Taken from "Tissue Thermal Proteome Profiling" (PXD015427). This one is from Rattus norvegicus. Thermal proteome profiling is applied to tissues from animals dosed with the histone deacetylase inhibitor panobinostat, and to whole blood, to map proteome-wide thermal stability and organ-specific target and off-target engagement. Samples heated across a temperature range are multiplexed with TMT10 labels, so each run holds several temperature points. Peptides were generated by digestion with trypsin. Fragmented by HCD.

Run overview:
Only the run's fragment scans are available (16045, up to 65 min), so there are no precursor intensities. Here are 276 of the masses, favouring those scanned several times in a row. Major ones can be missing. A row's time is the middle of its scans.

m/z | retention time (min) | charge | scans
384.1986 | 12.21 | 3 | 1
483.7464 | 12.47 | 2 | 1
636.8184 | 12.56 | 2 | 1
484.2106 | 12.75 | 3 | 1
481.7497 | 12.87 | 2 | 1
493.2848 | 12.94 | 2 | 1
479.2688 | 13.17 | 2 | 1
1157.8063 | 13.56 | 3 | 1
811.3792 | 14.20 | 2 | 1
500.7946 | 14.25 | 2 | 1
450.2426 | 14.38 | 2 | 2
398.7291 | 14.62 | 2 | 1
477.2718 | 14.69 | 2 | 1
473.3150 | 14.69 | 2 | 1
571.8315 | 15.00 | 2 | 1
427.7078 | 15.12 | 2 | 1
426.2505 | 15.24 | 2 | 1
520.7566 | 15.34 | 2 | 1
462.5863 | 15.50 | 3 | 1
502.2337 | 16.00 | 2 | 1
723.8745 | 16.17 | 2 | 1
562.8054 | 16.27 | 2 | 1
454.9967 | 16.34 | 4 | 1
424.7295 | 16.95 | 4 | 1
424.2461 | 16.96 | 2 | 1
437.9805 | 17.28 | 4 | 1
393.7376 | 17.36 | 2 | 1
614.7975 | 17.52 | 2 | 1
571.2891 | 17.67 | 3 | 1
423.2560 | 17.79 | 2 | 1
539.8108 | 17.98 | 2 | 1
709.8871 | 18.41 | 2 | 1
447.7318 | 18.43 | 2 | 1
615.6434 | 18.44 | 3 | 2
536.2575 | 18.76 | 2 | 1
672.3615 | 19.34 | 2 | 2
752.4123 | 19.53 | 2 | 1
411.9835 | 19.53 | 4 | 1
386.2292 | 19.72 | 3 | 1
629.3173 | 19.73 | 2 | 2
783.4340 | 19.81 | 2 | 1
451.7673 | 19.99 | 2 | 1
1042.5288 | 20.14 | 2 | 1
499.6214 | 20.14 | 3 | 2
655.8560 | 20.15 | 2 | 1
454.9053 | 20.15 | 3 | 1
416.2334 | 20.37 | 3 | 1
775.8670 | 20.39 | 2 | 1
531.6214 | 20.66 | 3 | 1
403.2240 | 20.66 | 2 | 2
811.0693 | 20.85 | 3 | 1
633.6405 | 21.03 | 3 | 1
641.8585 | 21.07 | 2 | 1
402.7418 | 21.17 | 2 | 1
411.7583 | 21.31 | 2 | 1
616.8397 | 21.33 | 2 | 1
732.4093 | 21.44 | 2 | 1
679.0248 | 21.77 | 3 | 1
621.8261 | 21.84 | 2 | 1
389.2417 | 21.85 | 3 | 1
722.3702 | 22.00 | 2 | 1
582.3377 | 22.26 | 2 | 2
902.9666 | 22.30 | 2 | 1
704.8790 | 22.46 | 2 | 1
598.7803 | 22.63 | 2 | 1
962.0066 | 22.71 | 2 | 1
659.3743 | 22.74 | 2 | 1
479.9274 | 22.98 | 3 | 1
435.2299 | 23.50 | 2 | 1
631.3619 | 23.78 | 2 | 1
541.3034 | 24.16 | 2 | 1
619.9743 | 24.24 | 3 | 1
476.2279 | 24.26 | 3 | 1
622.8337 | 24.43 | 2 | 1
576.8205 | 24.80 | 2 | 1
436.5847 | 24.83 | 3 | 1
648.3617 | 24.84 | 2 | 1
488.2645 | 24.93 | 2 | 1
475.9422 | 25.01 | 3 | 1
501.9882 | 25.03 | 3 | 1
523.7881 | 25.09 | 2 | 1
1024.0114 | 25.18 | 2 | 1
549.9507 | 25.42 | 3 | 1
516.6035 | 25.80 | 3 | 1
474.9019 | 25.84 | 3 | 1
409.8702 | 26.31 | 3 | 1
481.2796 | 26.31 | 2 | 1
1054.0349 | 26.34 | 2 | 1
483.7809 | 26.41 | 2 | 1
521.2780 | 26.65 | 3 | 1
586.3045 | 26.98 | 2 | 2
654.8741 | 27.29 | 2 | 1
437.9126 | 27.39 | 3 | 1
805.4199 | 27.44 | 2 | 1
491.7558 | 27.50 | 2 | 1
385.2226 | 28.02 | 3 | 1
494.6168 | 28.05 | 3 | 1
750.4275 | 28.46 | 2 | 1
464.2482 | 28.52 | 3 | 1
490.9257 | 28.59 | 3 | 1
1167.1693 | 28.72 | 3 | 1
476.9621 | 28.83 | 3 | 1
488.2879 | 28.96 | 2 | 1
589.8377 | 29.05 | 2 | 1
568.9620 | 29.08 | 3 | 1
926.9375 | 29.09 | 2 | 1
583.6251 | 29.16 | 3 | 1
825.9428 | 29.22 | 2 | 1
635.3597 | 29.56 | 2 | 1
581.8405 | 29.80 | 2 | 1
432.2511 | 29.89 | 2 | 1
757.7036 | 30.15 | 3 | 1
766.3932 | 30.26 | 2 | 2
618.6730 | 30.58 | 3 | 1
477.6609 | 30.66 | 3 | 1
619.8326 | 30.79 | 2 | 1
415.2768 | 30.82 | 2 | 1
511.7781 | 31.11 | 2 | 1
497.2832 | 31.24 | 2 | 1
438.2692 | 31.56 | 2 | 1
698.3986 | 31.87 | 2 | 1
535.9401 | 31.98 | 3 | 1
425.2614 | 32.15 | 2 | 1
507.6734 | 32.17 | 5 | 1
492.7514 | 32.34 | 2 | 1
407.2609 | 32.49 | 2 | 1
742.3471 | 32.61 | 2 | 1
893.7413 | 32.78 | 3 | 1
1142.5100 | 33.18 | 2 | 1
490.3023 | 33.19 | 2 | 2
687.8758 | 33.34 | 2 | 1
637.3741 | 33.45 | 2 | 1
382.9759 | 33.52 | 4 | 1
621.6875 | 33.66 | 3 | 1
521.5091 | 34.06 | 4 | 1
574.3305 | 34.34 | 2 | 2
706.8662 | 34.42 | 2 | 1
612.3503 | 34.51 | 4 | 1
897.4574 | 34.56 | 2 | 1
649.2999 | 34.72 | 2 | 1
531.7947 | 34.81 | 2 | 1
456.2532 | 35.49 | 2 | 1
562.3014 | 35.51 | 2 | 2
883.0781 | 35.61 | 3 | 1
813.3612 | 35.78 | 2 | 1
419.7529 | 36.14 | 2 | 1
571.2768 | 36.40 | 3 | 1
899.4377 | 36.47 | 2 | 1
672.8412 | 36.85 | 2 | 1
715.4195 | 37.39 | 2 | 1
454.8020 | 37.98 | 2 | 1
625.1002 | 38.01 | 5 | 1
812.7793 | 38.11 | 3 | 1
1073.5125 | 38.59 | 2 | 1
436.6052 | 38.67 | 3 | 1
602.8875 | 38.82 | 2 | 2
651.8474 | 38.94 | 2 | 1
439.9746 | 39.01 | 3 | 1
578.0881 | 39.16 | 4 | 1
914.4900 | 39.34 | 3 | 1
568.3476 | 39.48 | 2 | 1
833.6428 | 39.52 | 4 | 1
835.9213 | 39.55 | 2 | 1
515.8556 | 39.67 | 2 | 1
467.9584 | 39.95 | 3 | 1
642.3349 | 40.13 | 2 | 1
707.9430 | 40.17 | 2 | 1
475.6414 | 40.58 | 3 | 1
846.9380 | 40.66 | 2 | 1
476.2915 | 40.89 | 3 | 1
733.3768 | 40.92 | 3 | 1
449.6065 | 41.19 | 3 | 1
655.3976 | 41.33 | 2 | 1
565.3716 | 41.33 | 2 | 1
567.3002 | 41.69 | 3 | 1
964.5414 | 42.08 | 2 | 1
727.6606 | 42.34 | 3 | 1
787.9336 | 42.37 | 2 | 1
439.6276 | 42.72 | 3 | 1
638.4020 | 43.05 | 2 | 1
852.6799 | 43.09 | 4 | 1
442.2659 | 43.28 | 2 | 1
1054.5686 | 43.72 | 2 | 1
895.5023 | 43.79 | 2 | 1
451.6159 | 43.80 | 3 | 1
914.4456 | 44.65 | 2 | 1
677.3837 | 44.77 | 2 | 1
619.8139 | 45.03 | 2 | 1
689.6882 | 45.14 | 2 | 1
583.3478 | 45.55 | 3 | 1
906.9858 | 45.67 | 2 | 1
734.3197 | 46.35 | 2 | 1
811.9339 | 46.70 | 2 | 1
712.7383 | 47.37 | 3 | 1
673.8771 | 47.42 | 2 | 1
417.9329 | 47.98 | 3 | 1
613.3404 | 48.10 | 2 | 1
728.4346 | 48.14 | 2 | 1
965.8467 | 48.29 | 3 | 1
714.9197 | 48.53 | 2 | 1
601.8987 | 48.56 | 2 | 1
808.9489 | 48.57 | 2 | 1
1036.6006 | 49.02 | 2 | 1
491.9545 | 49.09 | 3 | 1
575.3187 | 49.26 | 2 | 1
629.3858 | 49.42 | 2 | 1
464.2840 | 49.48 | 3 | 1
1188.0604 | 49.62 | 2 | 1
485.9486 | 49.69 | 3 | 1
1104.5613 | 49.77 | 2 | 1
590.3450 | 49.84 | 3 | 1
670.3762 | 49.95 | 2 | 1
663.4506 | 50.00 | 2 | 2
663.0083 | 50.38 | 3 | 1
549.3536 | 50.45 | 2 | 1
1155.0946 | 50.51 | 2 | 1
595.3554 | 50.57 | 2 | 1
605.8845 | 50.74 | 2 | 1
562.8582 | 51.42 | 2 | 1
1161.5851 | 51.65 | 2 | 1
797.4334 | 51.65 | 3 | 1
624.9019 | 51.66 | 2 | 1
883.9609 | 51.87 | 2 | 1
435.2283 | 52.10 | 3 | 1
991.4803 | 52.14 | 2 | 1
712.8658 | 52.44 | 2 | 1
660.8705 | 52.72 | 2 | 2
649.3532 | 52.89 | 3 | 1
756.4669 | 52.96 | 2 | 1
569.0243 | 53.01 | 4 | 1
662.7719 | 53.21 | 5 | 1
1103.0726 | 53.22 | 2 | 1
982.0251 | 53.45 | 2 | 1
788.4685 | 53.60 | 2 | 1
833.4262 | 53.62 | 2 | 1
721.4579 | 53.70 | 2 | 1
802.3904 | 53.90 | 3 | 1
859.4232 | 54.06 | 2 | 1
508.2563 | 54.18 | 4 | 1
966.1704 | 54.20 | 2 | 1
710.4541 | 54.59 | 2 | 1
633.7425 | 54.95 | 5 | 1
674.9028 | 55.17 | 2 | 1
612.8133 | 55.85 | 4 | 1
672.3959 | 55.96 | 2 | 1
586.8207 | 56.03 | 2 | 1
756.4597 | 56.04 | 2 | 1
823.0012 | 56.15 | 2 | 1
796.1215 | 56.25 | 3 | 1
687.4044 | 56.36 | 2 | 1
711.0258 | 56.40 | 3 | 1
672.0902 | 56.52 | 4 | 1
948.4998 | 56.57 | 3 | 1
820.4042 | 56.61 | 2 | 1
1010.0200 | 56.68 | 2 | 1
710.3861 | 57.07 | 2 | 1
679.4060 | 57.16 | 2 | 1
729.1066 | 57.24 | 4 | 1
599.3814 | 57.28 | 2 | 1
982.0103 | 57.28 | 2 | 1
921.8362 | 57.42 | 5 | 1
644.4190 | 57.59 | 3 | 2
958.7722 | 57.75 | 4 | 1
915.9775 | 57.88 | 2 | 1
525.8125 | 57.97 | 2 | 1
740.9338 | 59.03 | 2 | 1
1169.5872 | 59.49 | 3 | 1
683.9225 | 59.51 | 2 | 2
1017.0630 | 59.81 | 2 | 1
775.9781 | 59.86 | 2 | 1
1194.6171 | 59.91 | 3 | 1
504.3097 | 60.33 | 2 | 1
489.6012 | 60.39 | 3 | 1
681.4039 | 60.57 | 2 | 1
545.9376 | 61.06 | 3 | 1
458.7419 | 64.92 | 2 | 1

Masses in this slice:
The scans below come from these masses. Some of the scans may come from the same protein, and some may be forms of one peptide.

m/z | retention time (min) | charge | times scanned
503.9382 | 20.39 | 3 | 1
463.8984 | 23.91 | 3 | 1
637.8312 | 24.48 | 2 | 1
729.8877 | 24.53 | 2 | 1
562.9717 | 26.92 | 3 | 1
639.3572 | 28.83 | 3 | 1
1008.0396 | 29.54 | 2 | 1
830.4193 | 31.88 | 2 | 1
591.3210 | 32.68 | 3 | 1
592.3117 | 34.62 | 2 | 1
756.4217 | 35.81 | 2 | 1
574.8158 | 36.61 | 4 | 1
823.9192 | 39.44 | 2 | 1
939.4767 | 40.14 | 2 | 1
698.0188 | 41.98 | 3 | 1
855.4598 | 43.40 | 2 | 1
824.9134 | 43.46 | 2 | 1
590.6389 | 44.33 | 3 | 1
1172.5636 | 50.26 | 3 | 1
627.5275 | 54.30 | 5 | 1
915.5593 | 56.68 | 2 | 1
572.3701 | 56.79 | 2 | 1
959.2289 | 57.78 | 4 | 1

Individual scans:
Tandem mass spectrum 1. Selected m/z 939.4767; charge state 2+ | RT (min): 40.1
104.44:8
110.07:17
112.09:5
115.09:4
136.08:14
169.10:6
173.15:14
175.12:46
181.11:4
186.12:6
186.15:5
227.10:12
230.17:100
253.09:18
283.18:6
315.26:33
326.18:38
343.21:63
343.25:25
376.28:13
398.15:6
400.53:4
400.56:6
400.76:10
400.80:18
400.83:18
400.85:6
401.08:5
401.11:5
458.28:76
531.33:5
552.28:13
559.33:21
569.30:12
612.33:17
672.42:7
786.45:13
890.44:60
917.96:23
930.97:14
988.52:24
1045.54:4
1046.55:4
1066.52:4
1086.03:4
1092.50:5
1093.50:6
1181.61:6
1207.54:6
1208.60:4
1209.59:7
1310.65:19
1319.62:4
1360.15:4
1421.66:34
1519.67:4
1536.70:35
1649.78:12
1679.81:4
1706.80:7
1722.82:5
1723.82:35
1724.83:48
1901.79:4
Rank 1: [TMT6plex]-IDTLNSDGYTPEPAR
Estimated confidence: confident, 99%
Competing matches: none close
Ion assignments:
mz,ion
112.09,Imm-R-NH3
136.08,Imm-Y
169.10,int(PA)
175.12,y1
227.10,int(PE)
230.17,cleaved tag
315.26,a1
326.18,y3-NH3
343.21,y3
343.25,b1
458.28,b2
531.33,a3
552.28,y5-NH3
559.33,b3
569.30,y5
672.42,b4
786.45,b5
890.44,y8
930.97,parent-NH3++
988.52,b7
1045.54,b8
1046.55,b8 13C
1092.50,y10
1093.50,y10 13C
1208.60,b9
1319.62,y12

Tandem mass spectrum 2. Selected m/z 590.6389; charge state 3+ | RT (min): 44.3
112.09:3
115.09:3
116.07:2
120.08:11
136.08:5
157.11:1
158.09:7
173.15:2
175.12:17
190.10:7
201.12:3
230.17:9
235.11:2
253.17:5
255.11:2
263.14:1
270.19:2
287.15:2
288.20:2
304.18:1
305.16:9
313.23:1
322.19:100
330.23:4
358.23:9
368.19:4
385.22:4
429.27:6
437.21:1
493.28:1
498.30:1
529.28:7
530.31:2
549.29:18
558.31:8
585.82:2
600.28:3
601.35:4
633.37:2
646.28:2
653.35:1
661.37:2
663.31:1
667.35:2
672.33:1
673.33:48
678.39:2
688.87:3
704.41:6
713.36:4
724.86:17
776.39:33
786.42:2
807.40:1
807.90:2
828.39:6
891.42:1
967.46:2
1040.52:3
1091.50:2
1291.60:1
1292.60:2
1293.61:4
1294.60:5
Rank 1: [TMT6plex]-QAEDIRDIYDFR
Estimated confidence: confident, 99%
Competing matches: none close
Ion assignments:
mz,ion
112.09,Imm-R-NH3
120.08,Imm-F
136.08,Imm-Y
157.11,y1-H2O
158.09,y1-NH3
175.12,y1
230.17,cleaved tag
270.19,int(IR)
304.18,y2-H2O
305.16,y2-NH3
322.19,y2
330.23,a1
358.23,b1
385.22,int(DIR)
429.27,b2
437.21,y3
498.30,int(IRDI)
529.28,b7++
530.31,a3
549.29,y8++
558.31,b3
585.82,b8++
600.28,y4
667.35,b9++
673.33,b4
713.36,y5
724.86,b10++
786.42,b5
828.39,y6
967.46,y7-NH3
1040.52,b7-NH3

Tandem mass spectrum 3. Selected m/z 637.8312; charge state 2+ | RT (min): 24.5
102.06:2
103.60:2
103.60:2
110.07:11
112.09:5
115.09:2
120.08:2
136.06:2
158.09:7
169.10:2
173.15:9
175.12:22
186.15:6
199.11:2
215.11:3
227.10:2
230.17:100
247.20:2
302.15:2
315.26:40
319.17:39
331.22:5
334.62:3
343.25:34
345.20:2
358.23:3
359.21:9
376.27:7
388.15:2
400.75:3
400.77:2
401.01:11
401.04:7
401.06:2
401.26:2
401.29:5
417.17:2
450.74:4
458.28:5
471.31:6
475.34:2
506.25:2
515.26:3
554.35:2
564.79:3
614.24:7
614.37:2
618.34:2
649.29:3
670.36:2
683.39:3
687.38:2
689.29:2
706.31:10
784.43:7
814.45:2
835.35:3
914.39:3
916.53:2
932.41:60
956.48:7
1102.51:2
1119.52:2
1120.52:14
Rank 1: [TMT6plex]-IPEGGTGDSGR
Estimated confidence: confident, 99%
Competing matches: none close
Ion assignments:
mz,ion
102.06,Imm-E
112.09,Imm-R-NH3
158.09,y1-NH3
175.12,y1
199.11,int(PE-CO)
215.11,y2-NH3
227.10,int(PE)
230.17,cleaved tag
302.15,y3-NH3
315.26,a1
319.17,y3
343.25,b1
417.17,y4-NH3
649.29,y7
683.39,b5
689.29,y8-NH3
706.31,y8
835.35,y9
914.39,y10-H2O
932.41,y10
956.48,b8

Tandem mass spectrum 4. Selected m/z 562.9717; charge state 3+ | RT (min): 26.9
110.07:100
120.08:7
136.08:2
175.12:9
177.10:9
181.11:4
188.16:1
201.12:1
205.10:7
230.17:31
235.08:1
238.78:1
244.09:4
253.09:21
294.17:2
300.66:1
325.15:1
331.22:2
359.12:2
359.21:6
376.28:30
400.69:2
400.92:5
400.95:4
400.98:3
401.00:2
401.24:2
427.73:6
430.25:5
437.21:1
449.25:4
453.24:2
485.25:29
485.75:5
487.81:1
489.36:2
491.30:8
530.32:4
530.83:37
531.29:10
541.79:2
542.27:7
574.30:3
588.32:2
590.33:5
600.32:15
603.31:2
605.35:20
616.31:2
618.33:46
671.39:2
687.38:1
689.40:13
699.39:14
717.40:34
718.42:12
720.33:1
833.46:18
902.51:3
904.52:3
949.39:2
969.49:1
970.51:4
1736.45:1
Rank 1: [TMT6plex]-EATSVHDLNDK[TMT6plex]
Estimated confidence: confident, 99%
Competing matches: none close
Ion assignments:
mz,ion
110.07,Imm-H
230.17,cleaved tag
253.09,int(HD)
294.17,y3-H2O++
331.22,a1
359.21,b1
376.28,y1
427.73,b6++
430.25,b2
485.25,b7++
491.30,y2
531.29,b3
541.79,b8++
588.32,y3-NH3
590.33,a4
600.32,b4-H2O
605.35,y3
618.33,b4
689.40,a5
699.39,b5-H2O
717.40,b5
718.42,y4
833.46,y5
969.49,b7
970.51,y6

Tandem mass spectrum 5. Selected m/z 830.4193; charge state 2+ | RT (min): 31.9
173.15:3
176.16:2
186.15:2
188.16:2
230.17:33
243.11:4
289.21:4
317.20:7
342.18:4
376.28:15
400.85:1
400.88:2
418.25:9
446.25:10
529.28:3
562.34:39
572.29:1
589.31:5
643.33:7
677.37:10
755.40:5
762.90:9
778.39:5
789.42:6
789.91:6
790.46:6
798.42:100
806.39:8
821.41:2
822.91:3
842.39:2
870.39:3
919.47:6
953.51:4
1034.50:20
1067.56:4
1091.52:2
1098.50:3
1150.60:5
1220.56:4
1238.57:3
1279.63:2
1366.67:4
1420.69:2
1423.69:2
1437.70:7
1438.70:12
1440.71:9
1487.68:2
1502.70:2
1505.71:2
Rank 1: [TMT6plex]-SEM[Oxidation]NYIDGEK[TMT6plex]
Estimated confidence: confident, 99%
Competing matches: none close
Ion assignments:
mz,ion
230.17,cleaved tag
289.21,a1
317.20,b1
376.28,y1
418.25,a2
446.25,b2
529.28,b3-CH4SO
562.34,y3
643.33,b4-CH4SO
677.37,y4
790.46,y5
798.42,parent-CH4SO++
806.39,b5-CH4SO
821.41,parent-H2O++
842.39,a5
870.39,b5
919.47,b6-CH4SO
953.51,y6
1034.50,b7-CH4SO
1067.56,y7
1091.52,b8-CH4SO
1098.50,b7
1150.60,y8-CH4SO
1220.56,b9-CH4SO
1279.63,y9-CH4SO

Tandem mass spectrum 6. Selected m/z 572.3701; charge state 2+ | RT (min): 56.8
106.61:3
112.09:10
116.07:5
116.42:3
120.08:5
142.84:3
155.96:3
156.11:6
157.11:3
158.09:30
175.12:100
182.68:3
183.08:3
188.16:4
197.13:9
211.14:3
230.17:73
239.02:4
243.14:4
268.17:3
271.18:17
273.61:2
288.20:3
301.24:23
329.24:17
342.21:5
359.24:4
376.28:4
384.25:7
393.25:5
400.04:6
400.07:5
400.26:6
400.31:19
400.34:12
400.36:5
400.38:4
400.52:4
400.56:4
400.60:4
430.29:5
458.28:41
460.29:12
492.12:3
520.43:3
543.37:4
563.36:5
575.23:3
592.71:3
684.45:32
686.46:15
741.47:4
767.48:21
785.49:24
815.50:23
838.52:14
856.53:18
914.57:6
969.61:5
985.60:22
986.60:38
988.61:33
Rank 1: [TMT6plex]-VEILTALR
Estimated confidence: confident, 99%
Competing matches: none close
Ion assignments:
mz,ion
112.09,Imm-R-NH3
157.11,y1-H2O
158.09,y1-NH3
175.12,y1
230.17,cleaved tag
243.14,int(EI)
271.18,y2-NH3
288.20,y2
301.24,a1
329.24,b1
342.21,y3-NH3
359.24,y3
430.29,a2
458.28,b2
460.29,y4
543.37,a3
563.36,parent-H2O++
684.45,b4
686.46,y6
767.48,b5-H2O
785.49,b5
815.50,y7
838.52,b6-H2O
856.53,b6
969.61,b7

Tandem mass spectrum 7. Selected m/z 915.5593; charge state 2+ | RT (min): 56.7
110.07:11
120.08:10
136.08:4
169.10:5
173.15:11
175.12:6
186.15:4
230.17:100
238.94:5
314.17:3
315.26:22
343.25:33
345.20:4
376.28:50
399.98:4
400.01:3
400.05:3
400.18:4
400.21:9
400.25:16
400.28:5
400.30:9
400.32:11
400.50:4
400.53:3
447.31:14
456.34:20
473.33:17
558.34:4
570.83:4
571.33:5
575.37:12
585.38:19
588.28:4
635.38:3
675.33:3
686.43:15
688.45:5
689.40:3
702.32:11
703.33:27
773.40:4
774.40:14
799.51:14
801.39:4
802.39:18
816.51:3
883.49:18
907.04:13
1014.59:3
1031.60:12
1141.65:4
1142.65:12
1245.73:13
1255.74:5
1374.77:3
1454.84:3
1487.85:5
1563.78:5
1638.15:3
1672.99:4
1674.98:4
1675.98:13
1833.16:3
Rank 1: [TMT6plex]-IIETLSQQLQAK[TMT6plex]
Estimated confidence: confident, 99%
Competing matches: none close
Ion assignments:
mz,ion
230.17,cleaved tag
315.26,a1
343.25,b1
376.28,y1
447.31,y2
456.34,b2
558.34,y3-NH3
575.37,y3
585.38,b3
686.43,b4
688.45,y4
799.51,b5
816.51,y5
907.04,parent-NH3++
1014.59,b7
1031.60,y7
1142.65,b8
1245.73,y9
1255.74,b9
1374.77,y10
1454.84,b11
1487.85,y11

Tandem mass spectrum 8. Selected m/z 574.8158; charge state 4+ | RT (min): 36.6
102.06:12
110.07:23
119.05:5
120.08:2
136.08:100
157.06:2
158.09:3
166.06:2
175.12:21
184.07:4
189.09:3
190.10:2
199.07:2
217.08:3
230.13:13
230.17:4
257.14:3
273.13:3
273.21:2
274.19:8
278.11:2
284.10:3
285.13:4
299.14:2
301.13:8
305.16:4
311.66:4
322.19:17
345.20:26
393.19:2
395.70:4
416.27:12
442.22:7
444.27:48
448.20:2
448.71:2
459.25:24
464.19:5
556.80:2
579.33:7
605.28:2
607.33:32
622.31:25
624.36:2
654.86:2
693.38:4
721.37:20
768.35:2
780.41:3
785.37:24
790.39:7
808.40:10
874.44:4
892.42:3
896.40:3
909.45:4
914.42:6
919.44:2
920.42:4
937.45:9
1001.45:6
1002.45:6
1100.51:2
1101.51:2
Rank 1: [TMT6plex]-ETLEDGLPVHDGK[TMT6plex]GDVR with an M+1 precursor
Estimated confidence: leaning, 65%
Competing matches: none close
Ion assignments:
mz,ion
102.06,Imm-E
110.07,Imm-H
158.09,y1-NH3
175.12,y1
230.17,cleaved tag
274.19,y2
556.80,y8++
654.86,y10++
874.44,b6

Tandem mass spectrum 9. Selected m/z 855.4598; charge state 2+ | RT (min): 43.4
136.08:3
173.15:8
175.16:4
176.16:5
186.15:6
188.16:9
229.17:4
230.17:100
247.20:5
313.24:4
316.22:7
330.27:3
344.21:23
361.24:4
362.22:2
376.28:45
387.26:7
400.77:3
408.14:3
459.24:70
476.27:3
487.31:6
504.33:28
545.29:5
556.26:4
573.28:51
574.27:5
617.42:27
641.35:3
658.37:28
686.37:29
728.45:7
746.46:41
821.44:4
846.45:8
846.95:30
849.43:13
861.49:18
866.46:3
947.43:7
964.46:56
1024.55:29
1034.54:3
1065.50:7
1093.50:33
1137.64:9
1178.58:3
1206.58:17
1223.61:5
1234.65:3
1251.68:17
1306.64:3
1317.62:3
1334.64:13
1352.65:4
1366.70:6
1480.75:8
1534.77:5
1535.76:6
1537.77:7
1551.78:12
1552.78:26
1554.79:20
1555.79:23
Rank 1: [TMT6plex]-NDNIYDELQK[TMT6plex]
Estimated confidence: confident, 99%
Competing matches: none close
Ion assignments:
mz,ion
136.08,Imm-Y
230.17,cleaved tag
316.22,a1
344.21,b1
376.28,y1
408.14,int(YDE)
459.24,b2
487.31,y2-NH3
504.33,y2
545.29,a3
556.26,b3-NH3
573.28,b3
617.42,y3
658.37,a4
686.37,b4
728.45,y4-H2O
746.46,y4
821.44,a5
846.45,parent-H2O++
846.95,parent-NH3++
849.43,b5
861.49,y5
947.43,b6-NH3
964.46,b6
1024.55,y6
1065.50,a7
1093.50,b7
1137.64,y7
1178.58,a8
1206.58,b8
1234.65,y8-NH3
1251.68,y8
1306.64,a9
1317.62,b9-NH3
1334.64,b9
1366.70,y9

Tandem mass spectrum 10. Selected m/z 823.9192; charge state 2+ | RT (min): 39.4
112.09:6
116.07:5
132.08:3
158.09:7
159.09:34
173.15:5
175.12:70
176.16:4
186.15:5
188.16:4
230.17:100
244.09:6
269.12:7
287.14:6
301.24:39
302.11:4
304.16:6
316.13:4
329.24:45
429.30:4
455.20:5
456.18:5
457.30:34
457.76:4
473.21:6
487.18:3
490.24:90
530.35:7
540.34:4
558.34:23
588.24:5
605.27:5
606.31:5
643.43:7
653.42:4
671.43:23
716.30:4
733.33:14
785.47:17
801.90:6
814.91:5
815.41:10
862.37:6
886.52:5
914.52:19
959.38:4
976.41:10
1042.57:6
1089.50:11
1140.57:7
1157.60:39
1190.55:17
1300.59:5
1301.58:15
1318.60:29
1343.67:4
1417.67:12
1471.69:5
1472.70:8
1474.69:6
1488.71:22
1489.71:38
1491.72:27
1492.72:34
Rank 1: [TMT6plex]-VQTLNEQDWER
Estimated confidence: confident, 99%
Competing matches: none close
Ion assignments:
mz,ion
112.09,Imm-R-NH3
158.09,y1-NH3
159.09,Imm-W
175.12,y1
230.17,cleaved tag
244.09,int(NE)
287.14,y2-NH3
301.24,a1
302.11,int(DW)
304.16,y2
316.13,int(WE)
329.24,b1
429.30,a2
457.30,b2
473.21,y3-NH3
487.18,int(NEQD)
490.24,y3
530.35,a3
540.34,b3-H2O
558.34,b3
588.24,y4-NH3
605.27,y4
643.43,a4
653.42,b4-H2O
671.43,b4
716.30,y5-NH3
733.33,y5
785.47,b5
814.91,parent-H2O++
815.41,parent-NH3++
862.37,y6
886.52,a6
914.52,b6
959.38,y7-NH3
976.41,y7
1042.57,b7
1089.50,y8
1140.57,b8-NH3
1157.60,b8
1190.55,y9
1300.59,y10-H2O
1301.58,y10-NH3
1318.60,y10
1343.67,b9

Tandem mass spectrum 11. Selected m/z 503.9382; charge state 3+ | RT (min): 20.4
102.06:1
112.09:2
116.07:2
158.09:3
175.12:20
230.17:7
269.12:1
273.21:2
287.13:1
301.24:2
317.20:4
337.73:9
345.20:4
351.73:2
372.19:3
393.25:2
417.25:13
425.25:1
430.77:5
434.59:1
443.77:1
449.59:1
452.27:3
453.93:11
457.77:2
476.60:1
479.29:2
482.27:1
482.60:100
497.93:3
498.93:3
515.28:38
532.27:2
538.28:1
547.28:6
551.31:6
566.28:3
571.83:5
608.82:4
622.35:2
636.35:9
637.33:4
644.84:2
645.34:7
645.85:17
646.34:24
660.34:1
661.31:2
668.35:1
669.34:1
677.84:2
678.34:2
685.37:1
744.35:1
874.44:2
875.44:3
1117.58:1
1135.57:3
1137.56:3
Rank 1: [TMT6plex]-DK[TMT6plex]M[Oxidation]EDIER
Estimated confidence: confident, 99%
Competing matches: none close
Ion assignments:
mz,ion
102.06,Imm-E
112.09,Imm-R-NH3
158.09,y1-NH3
175.12,y1
230.17,cleaved tag
287.13,y2-NH3
317.20,a1
345.20,b1
351.73,b2++
417.25,y3
425.25,b3++
482.60,parent-CH4SO+++
497.93,parent-H2O+++
532.27,y4
538.28,b5-H2O++
547.28,b5++
661.31,y5
668.35,b7++
744.35,y6-CH4SO

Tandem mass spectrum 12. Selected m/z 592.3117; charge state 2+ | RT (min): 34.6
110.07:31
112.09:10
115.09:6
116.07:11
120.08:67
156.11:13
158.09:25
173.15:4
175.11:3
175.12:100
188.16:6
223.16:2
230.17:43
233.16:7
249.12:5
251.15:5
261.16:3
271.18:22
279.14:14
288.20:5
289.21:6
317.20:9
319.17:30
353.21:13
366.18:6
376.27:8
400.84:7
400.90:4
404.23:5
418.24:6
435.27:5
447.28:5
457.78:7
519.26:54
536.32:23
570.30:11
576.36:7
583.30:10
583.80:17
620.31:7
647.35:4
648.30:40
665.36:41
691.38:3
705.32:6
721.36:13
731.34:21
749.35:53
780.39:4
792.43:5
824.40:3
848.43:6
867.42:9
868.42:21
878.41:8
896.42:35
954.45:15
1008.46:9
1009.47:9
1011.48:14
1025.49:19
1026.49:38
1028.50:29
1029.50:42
Rank 1: [TMT6plex]-SSDETFLR
Estimated confidence: confident, 99%
Competing matches: none close
Ion assignments:
mz,ion
112.09,Imm-R-NH3
120.08,Imm-F
158.09,y1-NH3
175.12,y1
230.17,cleaved tag
233.16,int(FL-CO)
249.12,int(TF)
261.16,int(FL)
271.18,y2-NH3
288.20,y2
289.21,a1
317.20,b1
404.23,b2
418.24,y3-NH3
435.27,y3
519.26,b3
536.32,y4
583.30,parent-H2O++
620.31,a4
647.35,y5-H2O
648.30,b4
665.36,y5
721.36,a5
731.34,b5-H2O
749.35,b5
780.39,y6
867.42,y7
868.42,a6
878.41,b6-H2O
896.42,b6

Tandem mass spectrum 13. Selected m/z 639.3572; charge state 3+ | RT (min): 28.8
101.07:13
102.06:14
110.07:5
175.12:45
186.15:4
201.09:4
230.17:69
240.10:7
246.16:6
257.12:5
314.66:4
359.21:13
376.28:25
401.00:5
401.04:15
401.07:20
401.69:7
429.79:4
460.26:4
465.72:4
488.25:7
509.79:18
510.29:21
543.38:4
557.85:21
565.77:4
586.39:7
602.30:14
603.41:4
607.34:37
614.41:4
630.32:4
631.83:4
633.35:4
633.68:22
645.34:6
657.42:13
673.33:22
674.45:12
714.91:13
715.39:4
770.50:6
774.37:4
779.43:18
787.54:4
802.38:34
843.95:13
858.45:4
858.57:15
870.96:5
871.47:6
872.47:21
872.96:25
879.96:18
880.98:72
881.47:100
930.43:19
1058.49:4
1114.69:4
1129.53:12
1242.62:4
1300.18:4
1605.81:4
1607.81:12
Rank 1: [TMT6plex]-EENAEQQALAAK[TMT6plex]R
Estimated confidence: confident, 99%
Competing matches: none close
Ion assignments:
mz,ion
101.07,Imm-Q
102.06,Imm-E
175.12,y1
230.17,cleaved tag
359.21,b1
429.79,y6++
460.26,a2
488.25,b2
557.85,y8++
586.39,y3-NH3
602.30,b3
603.41,y3
633.35,parent-H2O+++
633.68,parent-NH3+++
645.34,a4
657.42,y4-NH3
673.33,b4
674.45,y4
714.91,y11++
770.50,y5-NH3
779.43,y12++
787.54,y5
802.38,b5
858.57,y6
871.47,b12++
930.43,b6
1058.49,b7
1114.69,y8
1129.53,b8
1242.62,b9

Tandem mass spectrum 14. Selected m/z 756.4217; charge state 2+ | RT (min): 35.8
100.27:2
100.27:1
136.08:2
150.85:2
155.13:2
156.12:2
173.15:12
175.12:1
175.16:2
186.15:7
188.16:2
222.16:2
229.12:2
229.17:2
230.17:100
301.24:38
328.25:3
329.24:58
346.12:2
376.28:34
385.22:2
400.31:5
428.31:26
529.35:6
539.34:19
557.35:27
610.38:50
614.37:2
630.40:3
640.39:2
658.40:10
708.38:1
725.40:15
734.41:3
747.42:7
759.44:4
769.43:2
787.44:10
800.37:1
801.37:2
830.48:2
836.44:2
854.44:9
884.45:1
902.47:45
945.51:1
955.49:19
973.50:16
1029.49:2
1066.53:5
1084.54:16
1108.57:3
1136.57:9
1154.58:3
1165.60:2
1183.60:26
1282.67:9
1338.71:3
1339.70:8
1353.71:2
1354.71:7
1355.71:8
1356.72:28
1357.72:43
Rank 1: [TMT6plex]-VVETEDAYK[TMT6plex]
Estimated confidence: confident, 99%
Competing matches: none close
Ion assignments:
mz,ion
136.08,Imm-Y
229.12,int(VE)
230.17,cleaved tag
301.24,a1
329.24,b1
346.12,int(TED)
376.28,y1
400.31,a2
428.31,b2
529.35,a3
539.34,y2
557.35,b3
610.38,y3
630.40,a4
640.39,b4-H2O
658.40,b4
708.38,y4-NH3
725.40,y4
747.42,parent-H2O++
759.44,a5
769.43,b5-H2O
787.44,b5
836.44,y5-H2O
854.44,y5
884.45,b6-H2O
902.47,b6
945.51,a7
955.49,y6
973.50,b7
1066.53,y7-H2O
1084.54,y7
1108.57,a8
1136.57,b8
1165.60,y8-H2O
1183.60,y8

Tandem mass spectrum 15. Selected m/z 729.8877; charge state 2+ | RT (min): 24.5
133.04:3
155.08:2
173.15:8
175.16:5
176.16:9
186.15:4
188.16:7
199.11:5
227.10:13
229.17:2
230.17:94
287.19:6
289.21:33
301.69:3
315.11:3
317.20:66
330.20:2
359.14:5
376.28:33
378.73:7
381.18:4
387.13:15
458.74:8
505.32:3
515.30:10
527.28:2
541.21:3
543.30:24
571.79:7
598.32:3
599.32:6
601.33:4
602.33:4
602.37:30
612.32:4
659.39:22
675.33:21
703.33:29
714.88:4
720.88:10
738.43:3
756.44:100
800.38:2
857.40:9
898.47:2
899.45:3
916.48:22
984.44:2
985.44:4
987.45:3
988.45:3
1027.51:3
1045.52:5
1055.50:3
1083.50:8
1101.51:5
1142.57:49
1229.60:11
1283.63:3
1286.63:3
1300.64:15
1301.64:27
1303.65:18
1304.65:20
Rank 1: [TMT6plex]-SPEC[Carbamidomethyl]PGPEK[TMT6plex]
Estimated confidence: confident, 99%
Competing matches: none close
Ion assignments:
mz,ion
133.04,Imm-C(cam)
155.08,int(PG)
199.11,int(PE-CO)
227.10,int(PE)
230.17,cleaved tag
289.21,a1
315.11,int(C[Carbamidomethyl]PG)
317.20,b1
330.20,y4++
376.28,y1
378.73,y5++
381.18,int(PGPE)
387.13,int(PEC[Carbamidomethyl])
458.74,y6++
505.32,y2
515.30,a3
541.21,int(PEC[Carbamidomethyl]PG)
543.30,b3
571.79,y8++
602.37,y3
659.39,y4
675.33,a4
703.33,b4
720.88,parent-H2O++
738.43,y5-H2O
756.44,y5
800.38,b5
857.40,b6
898.47,y6-H2O
899.45,y6-NH3
916.48,y6
1027.51,y7-H2O
1045.52,y7
1055.50,a8
1083.50,b8
1142.57,y8

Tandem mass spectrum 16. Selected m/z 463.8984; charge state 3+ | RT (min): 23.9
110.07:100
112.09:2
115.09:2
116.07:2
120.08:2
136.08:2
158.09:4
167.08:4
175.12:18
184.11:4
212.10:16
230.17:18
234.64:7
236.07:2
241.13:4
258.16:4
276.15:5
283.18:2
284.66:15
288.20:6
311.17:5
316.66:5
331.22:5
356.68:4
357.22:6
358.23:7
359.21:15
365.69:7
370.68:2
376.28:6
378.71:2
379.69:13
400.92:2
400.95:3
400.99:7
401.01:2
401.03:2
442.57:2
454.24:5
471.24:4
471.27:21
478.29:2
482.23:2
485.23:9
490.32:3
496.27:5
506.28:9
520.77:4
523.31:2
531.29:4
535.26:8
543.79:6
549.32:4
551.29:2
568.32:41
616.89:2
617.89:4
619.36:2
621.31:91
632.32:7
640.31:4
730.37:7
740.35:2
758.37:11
Rank 1: [TMT6plex]-EFDHPNVM[Oxidation]R
Estimated confidence: confident, 99%
Competing matches: none close
Ion assignments:
mz,ion
110.07,Imm-H
112.09,Imm-R-NH3
120.08,Imm-F
158.09,y1-NH3
175.12,y1
184.11,int(PN-CO)
212.10,int(PN)
230.17,cleaved tag
258.16,y2-CH4SO
284.66,y5-CH4SO++
311.17,int(PNV)
316.66,y5++
331.22,a1
357.22,y3-CH4SO
359.21,b1
370.68,b4-H2O++
379.69,b4++
442.57,parent-CH4SO+++
471.27,y4-CH4SO
478.29,a2
485.23,b6++
506.28,b2
535.26,y4
568.32,y5-CH4SO
621.31,b3
632.32,y5
730.37,a4
740.35,b4-H2O
758.37,b4

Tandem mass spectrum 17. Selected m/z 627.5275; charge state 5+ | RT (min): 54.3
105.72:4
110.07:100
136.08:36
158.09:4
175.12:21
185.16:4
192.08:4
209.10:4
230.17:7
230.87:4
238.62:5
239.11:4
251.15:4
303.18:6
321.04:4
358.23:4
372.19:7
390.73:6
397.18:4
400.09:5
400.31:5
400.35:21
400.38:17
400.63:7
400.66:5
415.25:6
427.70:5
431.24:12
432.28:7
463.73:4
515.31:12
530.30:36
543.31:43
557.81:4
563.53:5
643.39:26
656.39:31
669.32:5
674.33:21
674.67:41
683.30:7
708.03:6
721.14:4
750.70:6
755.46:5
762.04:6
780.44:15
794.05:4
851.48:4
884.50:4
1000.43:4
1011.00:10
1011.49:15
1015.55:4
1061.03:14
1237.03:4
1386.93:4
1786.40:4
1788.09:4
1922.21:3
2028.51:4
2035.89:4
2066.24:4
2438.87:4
Rank 1: [TMT6plex]-QGQLVEHDQLRDEQDVYAHLVQQR
Estimated confidence: confident, 99%
Competing matches: none close
Ion assignments:
mz,ion
110.07,Imm-H
136.08,Imm-Y
158.09,y1-NH3
175.12,y1
209.10,int(AH)
230.17,cleaved tag
251.15,int(HL)
303.18,y2
358.23,b1
390.73,y6++
415.25,b2
431.24,y3
515.31,a3
530.30,y4
543.31,b3
643.39,y5
656.39,b4
674.33,b15+++
674.67,b15+++ 13C
750.70,y18+++
755.46,b5
780.44,y6
851.48,y7
884.50,b6
1011.00,b15++

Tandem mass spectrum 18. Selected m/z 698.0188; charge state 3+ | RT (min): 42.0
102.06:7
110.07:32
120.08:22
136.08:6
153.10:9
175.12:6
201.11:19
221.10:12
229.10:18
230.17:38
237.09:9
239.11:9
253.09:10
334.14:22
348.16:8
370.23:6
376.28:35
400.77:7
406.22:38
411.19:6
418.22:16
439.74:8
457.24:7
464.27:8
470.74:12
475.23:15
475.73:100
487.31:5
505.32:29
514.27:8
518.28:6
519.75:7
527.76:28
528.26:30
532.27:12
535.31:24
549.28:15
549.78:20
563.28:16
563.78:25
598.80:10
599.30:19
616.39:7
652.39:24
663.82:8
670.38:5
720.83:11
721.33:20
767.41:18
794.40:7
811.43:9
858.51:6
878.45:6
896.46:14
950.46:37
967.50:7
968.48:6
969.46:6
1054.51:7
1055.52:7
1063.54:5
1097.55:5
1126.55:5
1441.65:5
Rank 1: [TMT6plex]-RYFDENAAEDFEK[TMT6plex]
Estimated confidence: confident, 99%
Competing matches: none close
Ion assignments:
mz,ion
102.06,Imm-E
120.08,Imm-F
136.08,Imm-Y
230.17,cleaved tag
376.28,y1
406.22,b4++
470.74,b5++
475.73,y6-NH3++
487.31,y2-H2O
505.32,y2
527.76,b6++
528.26,b6++ 13C
563.28,b7++
598.80,b8++
652.39,y3
720.83,b10++
767.41,y4
794.40,b4-NH3
811.43,b4
878.45,y5-H2O
896.46,y5
967.50,y6
1054.51,b6
1055.52,b6 13C

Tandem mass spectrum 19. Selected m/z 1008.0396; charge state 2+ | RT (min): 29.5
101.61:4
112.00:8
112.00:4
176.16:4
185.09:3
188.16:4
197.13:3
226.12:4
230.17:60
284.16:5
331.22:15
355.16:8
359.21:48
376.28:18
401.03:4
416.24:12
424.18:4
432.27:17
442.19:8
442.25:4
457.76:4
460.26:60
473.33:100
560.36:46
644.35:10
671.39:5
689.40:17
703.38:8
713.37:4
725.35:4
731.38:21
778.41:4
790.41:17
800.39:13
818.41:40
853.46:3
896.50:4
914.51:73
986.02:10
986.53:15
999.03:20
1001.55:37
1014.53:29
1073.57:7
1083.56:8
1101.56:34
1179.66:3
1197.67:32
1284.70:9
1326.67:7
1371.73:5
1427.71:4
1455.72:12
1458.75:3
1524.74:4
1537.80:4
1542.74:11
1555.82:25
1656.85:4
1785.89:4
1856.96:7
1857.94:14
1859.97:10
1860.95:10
Rank 1: [TMT6plex]-ETPSSSPVSPQESPK[TMT6plex]
Estimated confidence: confident, 99%
Competing matches: none close
Ion assignments:
mz,ion
185.09,int(PS)
197.13,int(PV)
226.12,int(PQ)
230.17,cleaved tag
284.16,int(SPV)
331.22,a1
355.16,int(PQE)
359.21,b1
376.28,y1
432.27,a2
442.19,int(SPQE)
442.25,b2-H2O
460.26,b2
473.33,y2
560.36,y3
644.35,b4
671.39,y4-H2O
689.40,y4
703.38,a5
713.37,b5-H2O
731.38,b5
778.41,y13++
790.41,a6
800.39,b6-H2O
818.41,b6
896.50,y6-H2O
914.51,y6
986.53,a8
999.03,parent-H2O++
1001.55,y7
1014.53,b8
1073.57,a9
1083.56,b9-H2O
1101.56,b9
1179.66,y9-H2O
1197.67,y9
1284.70,y10
1326.67,b11
1371.73,y11
1427.71,a12
1455.72,b12
1458.75,y12
1524.74,b13-H2O
1537.80,y13-H2O
1542.74,b13
1555.82,y13

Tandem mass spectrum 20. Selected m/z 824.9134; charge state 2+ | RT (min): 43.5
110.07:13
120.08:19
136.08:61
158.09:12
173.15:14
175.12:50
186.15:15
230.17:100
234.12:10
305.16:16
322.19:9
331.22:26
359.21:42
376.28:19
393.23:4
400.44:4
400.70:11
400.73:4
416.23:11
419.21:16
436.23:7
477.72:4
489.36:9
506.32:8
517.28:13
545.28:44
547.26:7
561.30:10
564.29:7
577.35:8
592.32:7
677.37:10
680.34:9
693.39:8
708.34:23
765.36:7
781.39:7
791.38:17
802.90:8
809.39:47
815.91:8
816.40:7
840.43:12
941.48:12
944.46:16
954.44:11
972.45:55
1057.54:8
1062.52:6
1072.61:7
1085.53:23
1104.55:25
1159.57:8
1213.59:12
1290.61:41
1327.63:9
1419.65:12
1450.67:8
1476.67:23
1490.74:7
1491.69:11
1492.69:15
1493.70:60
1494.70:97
Rank 1: [TMT6plex]-EGEYTYIQNFR
Estimated confidence: confident, 99%
Competing matches: none close
Ion assignments:
mz,ion
120.08,Imm-F
136.08,Imm-Y
158.09,y1-NH3
175.12,y1
230.17,cleaved tag
305.16,y2-NH3
322.19,y2
331.22,a1
359.21,b1
416.23,b2
419.21,y3-NH3
436.23,y3
517.28,a3
545.28,b3
547.26,y4-NH3
564.29,y4
677.37,y5
680.34,a4
708.34,b4
781.39,a5
791.38,b5-H2O
809.39,b5
815.91,parent-H2O++
816.40,parent-NH3++
840.43,y6
941.48,y7
944.46,a6
954.44,b6-H2O
972.45,b6
1057.54,a7
1085.53,b7
1104.55,y8
1213.59,b8
1290.61,y10
1327.63,b9

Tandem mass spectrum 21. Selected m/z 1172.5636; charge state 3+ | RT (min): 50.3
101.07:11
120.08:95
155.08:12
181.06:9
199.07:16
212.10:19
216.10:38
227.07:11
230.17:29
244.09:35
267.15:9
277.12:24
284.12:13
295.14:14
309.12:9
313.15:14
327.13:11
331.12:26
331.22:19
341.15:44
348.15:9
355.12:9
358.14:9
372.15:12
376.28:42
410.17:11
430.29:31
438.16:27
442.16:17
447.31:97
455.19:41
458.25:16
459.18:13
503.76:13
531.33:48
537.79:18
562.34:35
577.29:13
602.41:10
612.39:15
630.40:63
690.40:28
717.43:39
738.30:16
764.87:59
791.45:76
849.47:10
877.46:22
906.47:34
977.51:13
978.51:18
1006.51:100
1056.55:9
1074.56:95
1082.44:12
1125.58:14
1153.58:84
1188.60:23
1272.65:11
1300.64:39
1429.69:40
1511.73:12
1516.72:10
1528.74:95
Rank 1: [TMT6plex]-TVTVSC[Carbamidomethyl]EFFESQDQVPGGENPADTQDAK[TMT6plex] with an M+1 precursor
Estimated confidence: confident, 99%
Competing matches: none close
Ion assignments:
mz,ion
101.07,Imm-Q
120.08,Imm-F
155.08,int(PG)
212.10,int(NP)
216.10,int(SQ)
230.17,cleaved tag
244.09,int(QD)
267.15,int(FF-CO)
277.12,int(EF)
284.12,int(PAD)
295.14,int(FF)
331.12,int(SQD)
331.22,b1
341.15,int(ENP)
358.14,int(GGEN)
372.15,int(QDQ)
376.28,y1
430.29,b2
447.31,y2
455.19,int(PGGEN)
459.18,int(SQDQ)
531.33,b3
537.79,y8++
562.34,y3
602.41,a4
612.39,b4-H2O
630.40,b4
690.40,y4
717.43,b5
764.87,y13++
791.45,y5
849.47,a6
877.46,b6
906.47,y6
977.51,y7
978.51,a7
1006.51,b7
1056.55,y8-H2O
1074.56,y8
1125.58,a8
1153.58,b8
1188.60,y9
1272.65,a9
1300.64,b9
1429.69,b10
1511.73,y13-NH3
1516.72,b11
1528.74,y13

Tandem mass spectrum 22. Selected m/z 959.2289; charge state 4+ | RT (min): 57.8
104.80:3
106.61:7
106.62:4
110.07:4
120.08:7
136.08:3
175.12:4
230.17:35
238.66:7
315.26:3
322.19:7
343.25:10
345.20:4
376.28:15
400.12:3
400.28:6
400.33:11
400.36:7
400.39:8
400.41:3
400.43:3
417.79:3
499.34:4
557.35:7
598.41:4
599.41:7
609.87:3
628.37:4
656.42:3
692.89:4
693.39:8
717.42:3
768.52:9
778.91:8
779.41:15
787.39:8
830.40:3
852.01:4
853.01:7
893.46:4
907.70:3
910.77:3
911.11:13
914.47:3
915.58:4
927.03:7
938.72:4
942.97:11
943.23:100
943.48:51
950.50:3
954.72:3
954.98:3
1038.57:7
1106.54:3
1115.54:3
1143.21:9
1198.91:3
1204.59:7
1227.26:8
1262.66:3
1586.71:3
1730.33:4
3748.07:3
Rank 1: [TMT6plex]-LM[Oxidation]QQLQDLEEC[Carbamidomethyl]REELDGDEYEETK[TMT6plex]K[TMT6plex] with an M+2 precursor
Estimated confidence: fairly confident, 85%
Competing matches: none close
Ion assignments:
mz,ion
136.08,Imm-Y
230.17,cleaved tag
315.26,a1
343.25,b1
376.28,y1
417.79,y3++
628.37,y6++
692.89,y7++
693.39,y7++ 13C
778.91,y9++
779.41,y9++ 13C
910.77,y18+++
911.11,y18+++ 13C
1038.57,b7-CH4SO

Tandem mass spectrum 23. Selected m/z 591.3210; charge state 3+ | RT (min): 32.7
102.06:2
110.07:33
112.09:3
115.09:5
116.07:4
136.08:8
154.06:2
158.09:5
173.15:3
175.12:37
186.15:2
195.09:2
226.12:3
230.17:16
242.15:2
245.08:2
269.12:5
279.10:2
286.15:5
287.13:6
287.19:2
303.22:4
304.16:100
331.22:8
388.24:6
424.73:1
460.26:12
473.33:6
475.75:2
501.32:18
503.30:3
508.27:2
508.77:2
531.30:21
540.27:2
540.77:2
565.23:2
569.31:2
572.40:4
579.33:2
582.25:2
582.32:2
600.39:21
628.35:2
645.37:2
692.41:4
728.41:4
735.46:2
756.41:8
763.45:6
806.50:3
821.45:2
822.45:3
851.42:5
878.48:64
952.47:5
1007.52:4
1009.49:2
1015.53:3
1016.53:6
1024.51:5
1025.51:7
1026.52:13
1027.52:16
Rank 1: [TMT6plex]-TEAPQHGELQYLR with an M+1 precursor
Estimated confidence: fairly confident, 90%
Competing matches: none close
Ion assignments:
mz,ion
102.06,Imm-E
110.07,Imm-H
112.09,Imm-R-NH3
136.08,Imm-Y
158.09,y1-NH3
175.12,y1
195.09,int(HG)
226.12,int(PQ)
230.17,cleaved tag
242.15,int(LQ)
303.22,a1
331.22,b1
460.26,b2
475.75,b7++
503.30,a3
508.27,y8++
508.77,y8++ 13C
531.30,b3
540.27,b8++
540.77,b8++ 13C
579.33,y4
628.35,b4
692.41,y5
728.41,a5
756.41,b5
821.45,y6
822.45,y6 13C
878.48,y7
1015.53,y8
1016.53,y8 13C

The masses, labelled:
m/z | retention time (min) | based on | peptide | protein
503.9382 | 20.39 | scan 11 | [TMT6plex]-DK[TMT6plex]M[Oxidation]EDIER | Smc3
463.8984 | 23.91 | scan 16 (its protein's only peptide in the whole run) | [TMT6plex]-EFDHPNVM[Oxidation]R | Axl (rests on one peptide)
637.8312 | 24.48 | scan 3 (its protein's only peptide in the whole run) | [TMT6plex]-IPEGGTGDSGR | Kif16b (rests on one peptide)
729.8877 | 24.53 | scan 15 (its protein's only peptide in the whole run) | [TMT6plex]-SPEC[Carbamidomethyl]PGPEK[TMT6plex] | Fetub (rests on one peptide)
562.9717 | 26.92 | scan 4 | [TMT6plex]-EATSVHDLNDK[TMT6plex] | Ppfia1
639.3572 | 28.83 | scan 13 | [TMT6plex]-EENAEQQALAAK[TMT6plex]R | Smc3
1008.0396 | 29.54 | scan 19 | [TMT6plex]-ETPSSSPVSPQESPK[TMT6plex] | RCG57450 (A6JH59)
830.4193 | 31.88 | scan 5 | [TMT6plex]-SEM[Oxidation]NYIDGEK[TMT6plex] | RCG57450 (A6JH59)
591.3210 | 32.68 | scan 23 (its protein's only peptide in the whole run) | [TMT6plex]-TEAPQHGELQYLR with an M+1 precursor | Tyms (rests on one peptide)
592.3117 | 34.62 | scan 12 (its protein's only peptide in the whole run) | [TMT6plex]-SSDETFLR | Gpnmb (rests on one peptide)
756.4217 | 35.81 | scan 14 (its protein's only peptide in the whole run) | [TMT6plex]-VVETEDAYK[TMT6plex] | Rab35 (rests on one peptide)
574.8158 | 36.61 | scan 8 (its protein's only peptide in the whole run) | [TMT6plex]-ETLEDGLPVHDGK[TMT6plex]GDVR with an M+1 precursor (uncertain) | Hmox2, if the peptide is right (rests on one peptide)
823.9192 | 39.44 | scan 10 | [TMT6plex]-VQTLNEQDWER | Ppfia1
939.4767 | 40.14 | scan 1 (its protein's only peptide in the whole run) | [TMT6plex]-IDTLNSDGYTPEPAR | Zap70 (rests on one peptide)
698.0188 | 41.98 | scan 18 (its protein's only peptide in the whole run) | [TMT6plex]-RYFDENAAEDFEK[TMT6plex] | Usp15 (rests on one peptide)
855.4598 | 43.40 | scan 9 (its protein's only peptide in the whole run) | [TMT6plex]-NDNIYDELQK[TMT6plex] | Fhit (rests on one peptide)
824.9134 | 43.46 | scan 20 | [TMT6plex]-EGEYTYIQNFR | Inpp5b
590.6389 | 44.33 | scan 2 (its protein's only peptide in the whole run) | [TMT6plex]-QAEDIRDIYDFR | Camk1 (rests on one peptide)
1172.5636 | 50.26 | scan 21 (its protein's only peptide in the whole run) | [TMT6plex]-TVTVSC[Carbamidomethyl]EFFESQDQVPGGENPADTQDAK[TMT6plex] with an M+1 precursor | Fetub (rests on one peptide)
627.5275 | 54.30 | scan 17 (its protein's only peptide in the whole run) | [TMT6plex]-QGQLVEHDQLRDEQDVYAHLVQQR | Tap2 (rests on one peptide)
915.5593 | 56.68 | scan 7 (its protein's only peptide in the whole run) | [TMT6plex]-IIETLSQQLQAK[TMT6plex] | Pfdn2 (rests on one peptide)
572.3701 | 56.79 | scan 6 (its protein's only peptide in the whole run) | [TMT6plex]-VEILTALR | Lzic (rests on one peptide)
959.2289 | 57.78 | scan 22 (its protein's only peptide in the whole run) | [TMT6plex]-LM[Oxidation]QQLQDLEEC[Carbamidomethyl]REELDGDEYEETK[TMT6plex]K[TMT6plex] with an M+2 precursor | Lzic (rests on one peptide)

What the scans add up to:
- Scans 4 and 10: 2 peptides of PTPRF interacting protein alpha 1 (Ppfia1, A0A0G2K3L9). These scans cover residues 334-344 and 594-604 of its 1266 residues.
- Scans 5 and 19: 2 peptides of RCG57450 (rCG_57450, A6JH59). These scans cover residues 50-64 and 271-280 of its 684 residues.
- Scans 6 and 22: 2 peptides of Protein LZIC (Lzic, Q5PQN7). These scans cover residues 23-47 and 132-139 of its 190 residues.
- Scans 11 and 13: 2 peptides of Structural maintenance of chromosomes protein 3 (Smc3, P97690). These scans cover residues 265-272 and 475-487 of its 1191 residues.
- Scans 15 and 21: 2 peptides of Fetuin-B (Fetub, Q9QX79). These scans cover residues 255-282 and 366-374 of its 378 residues.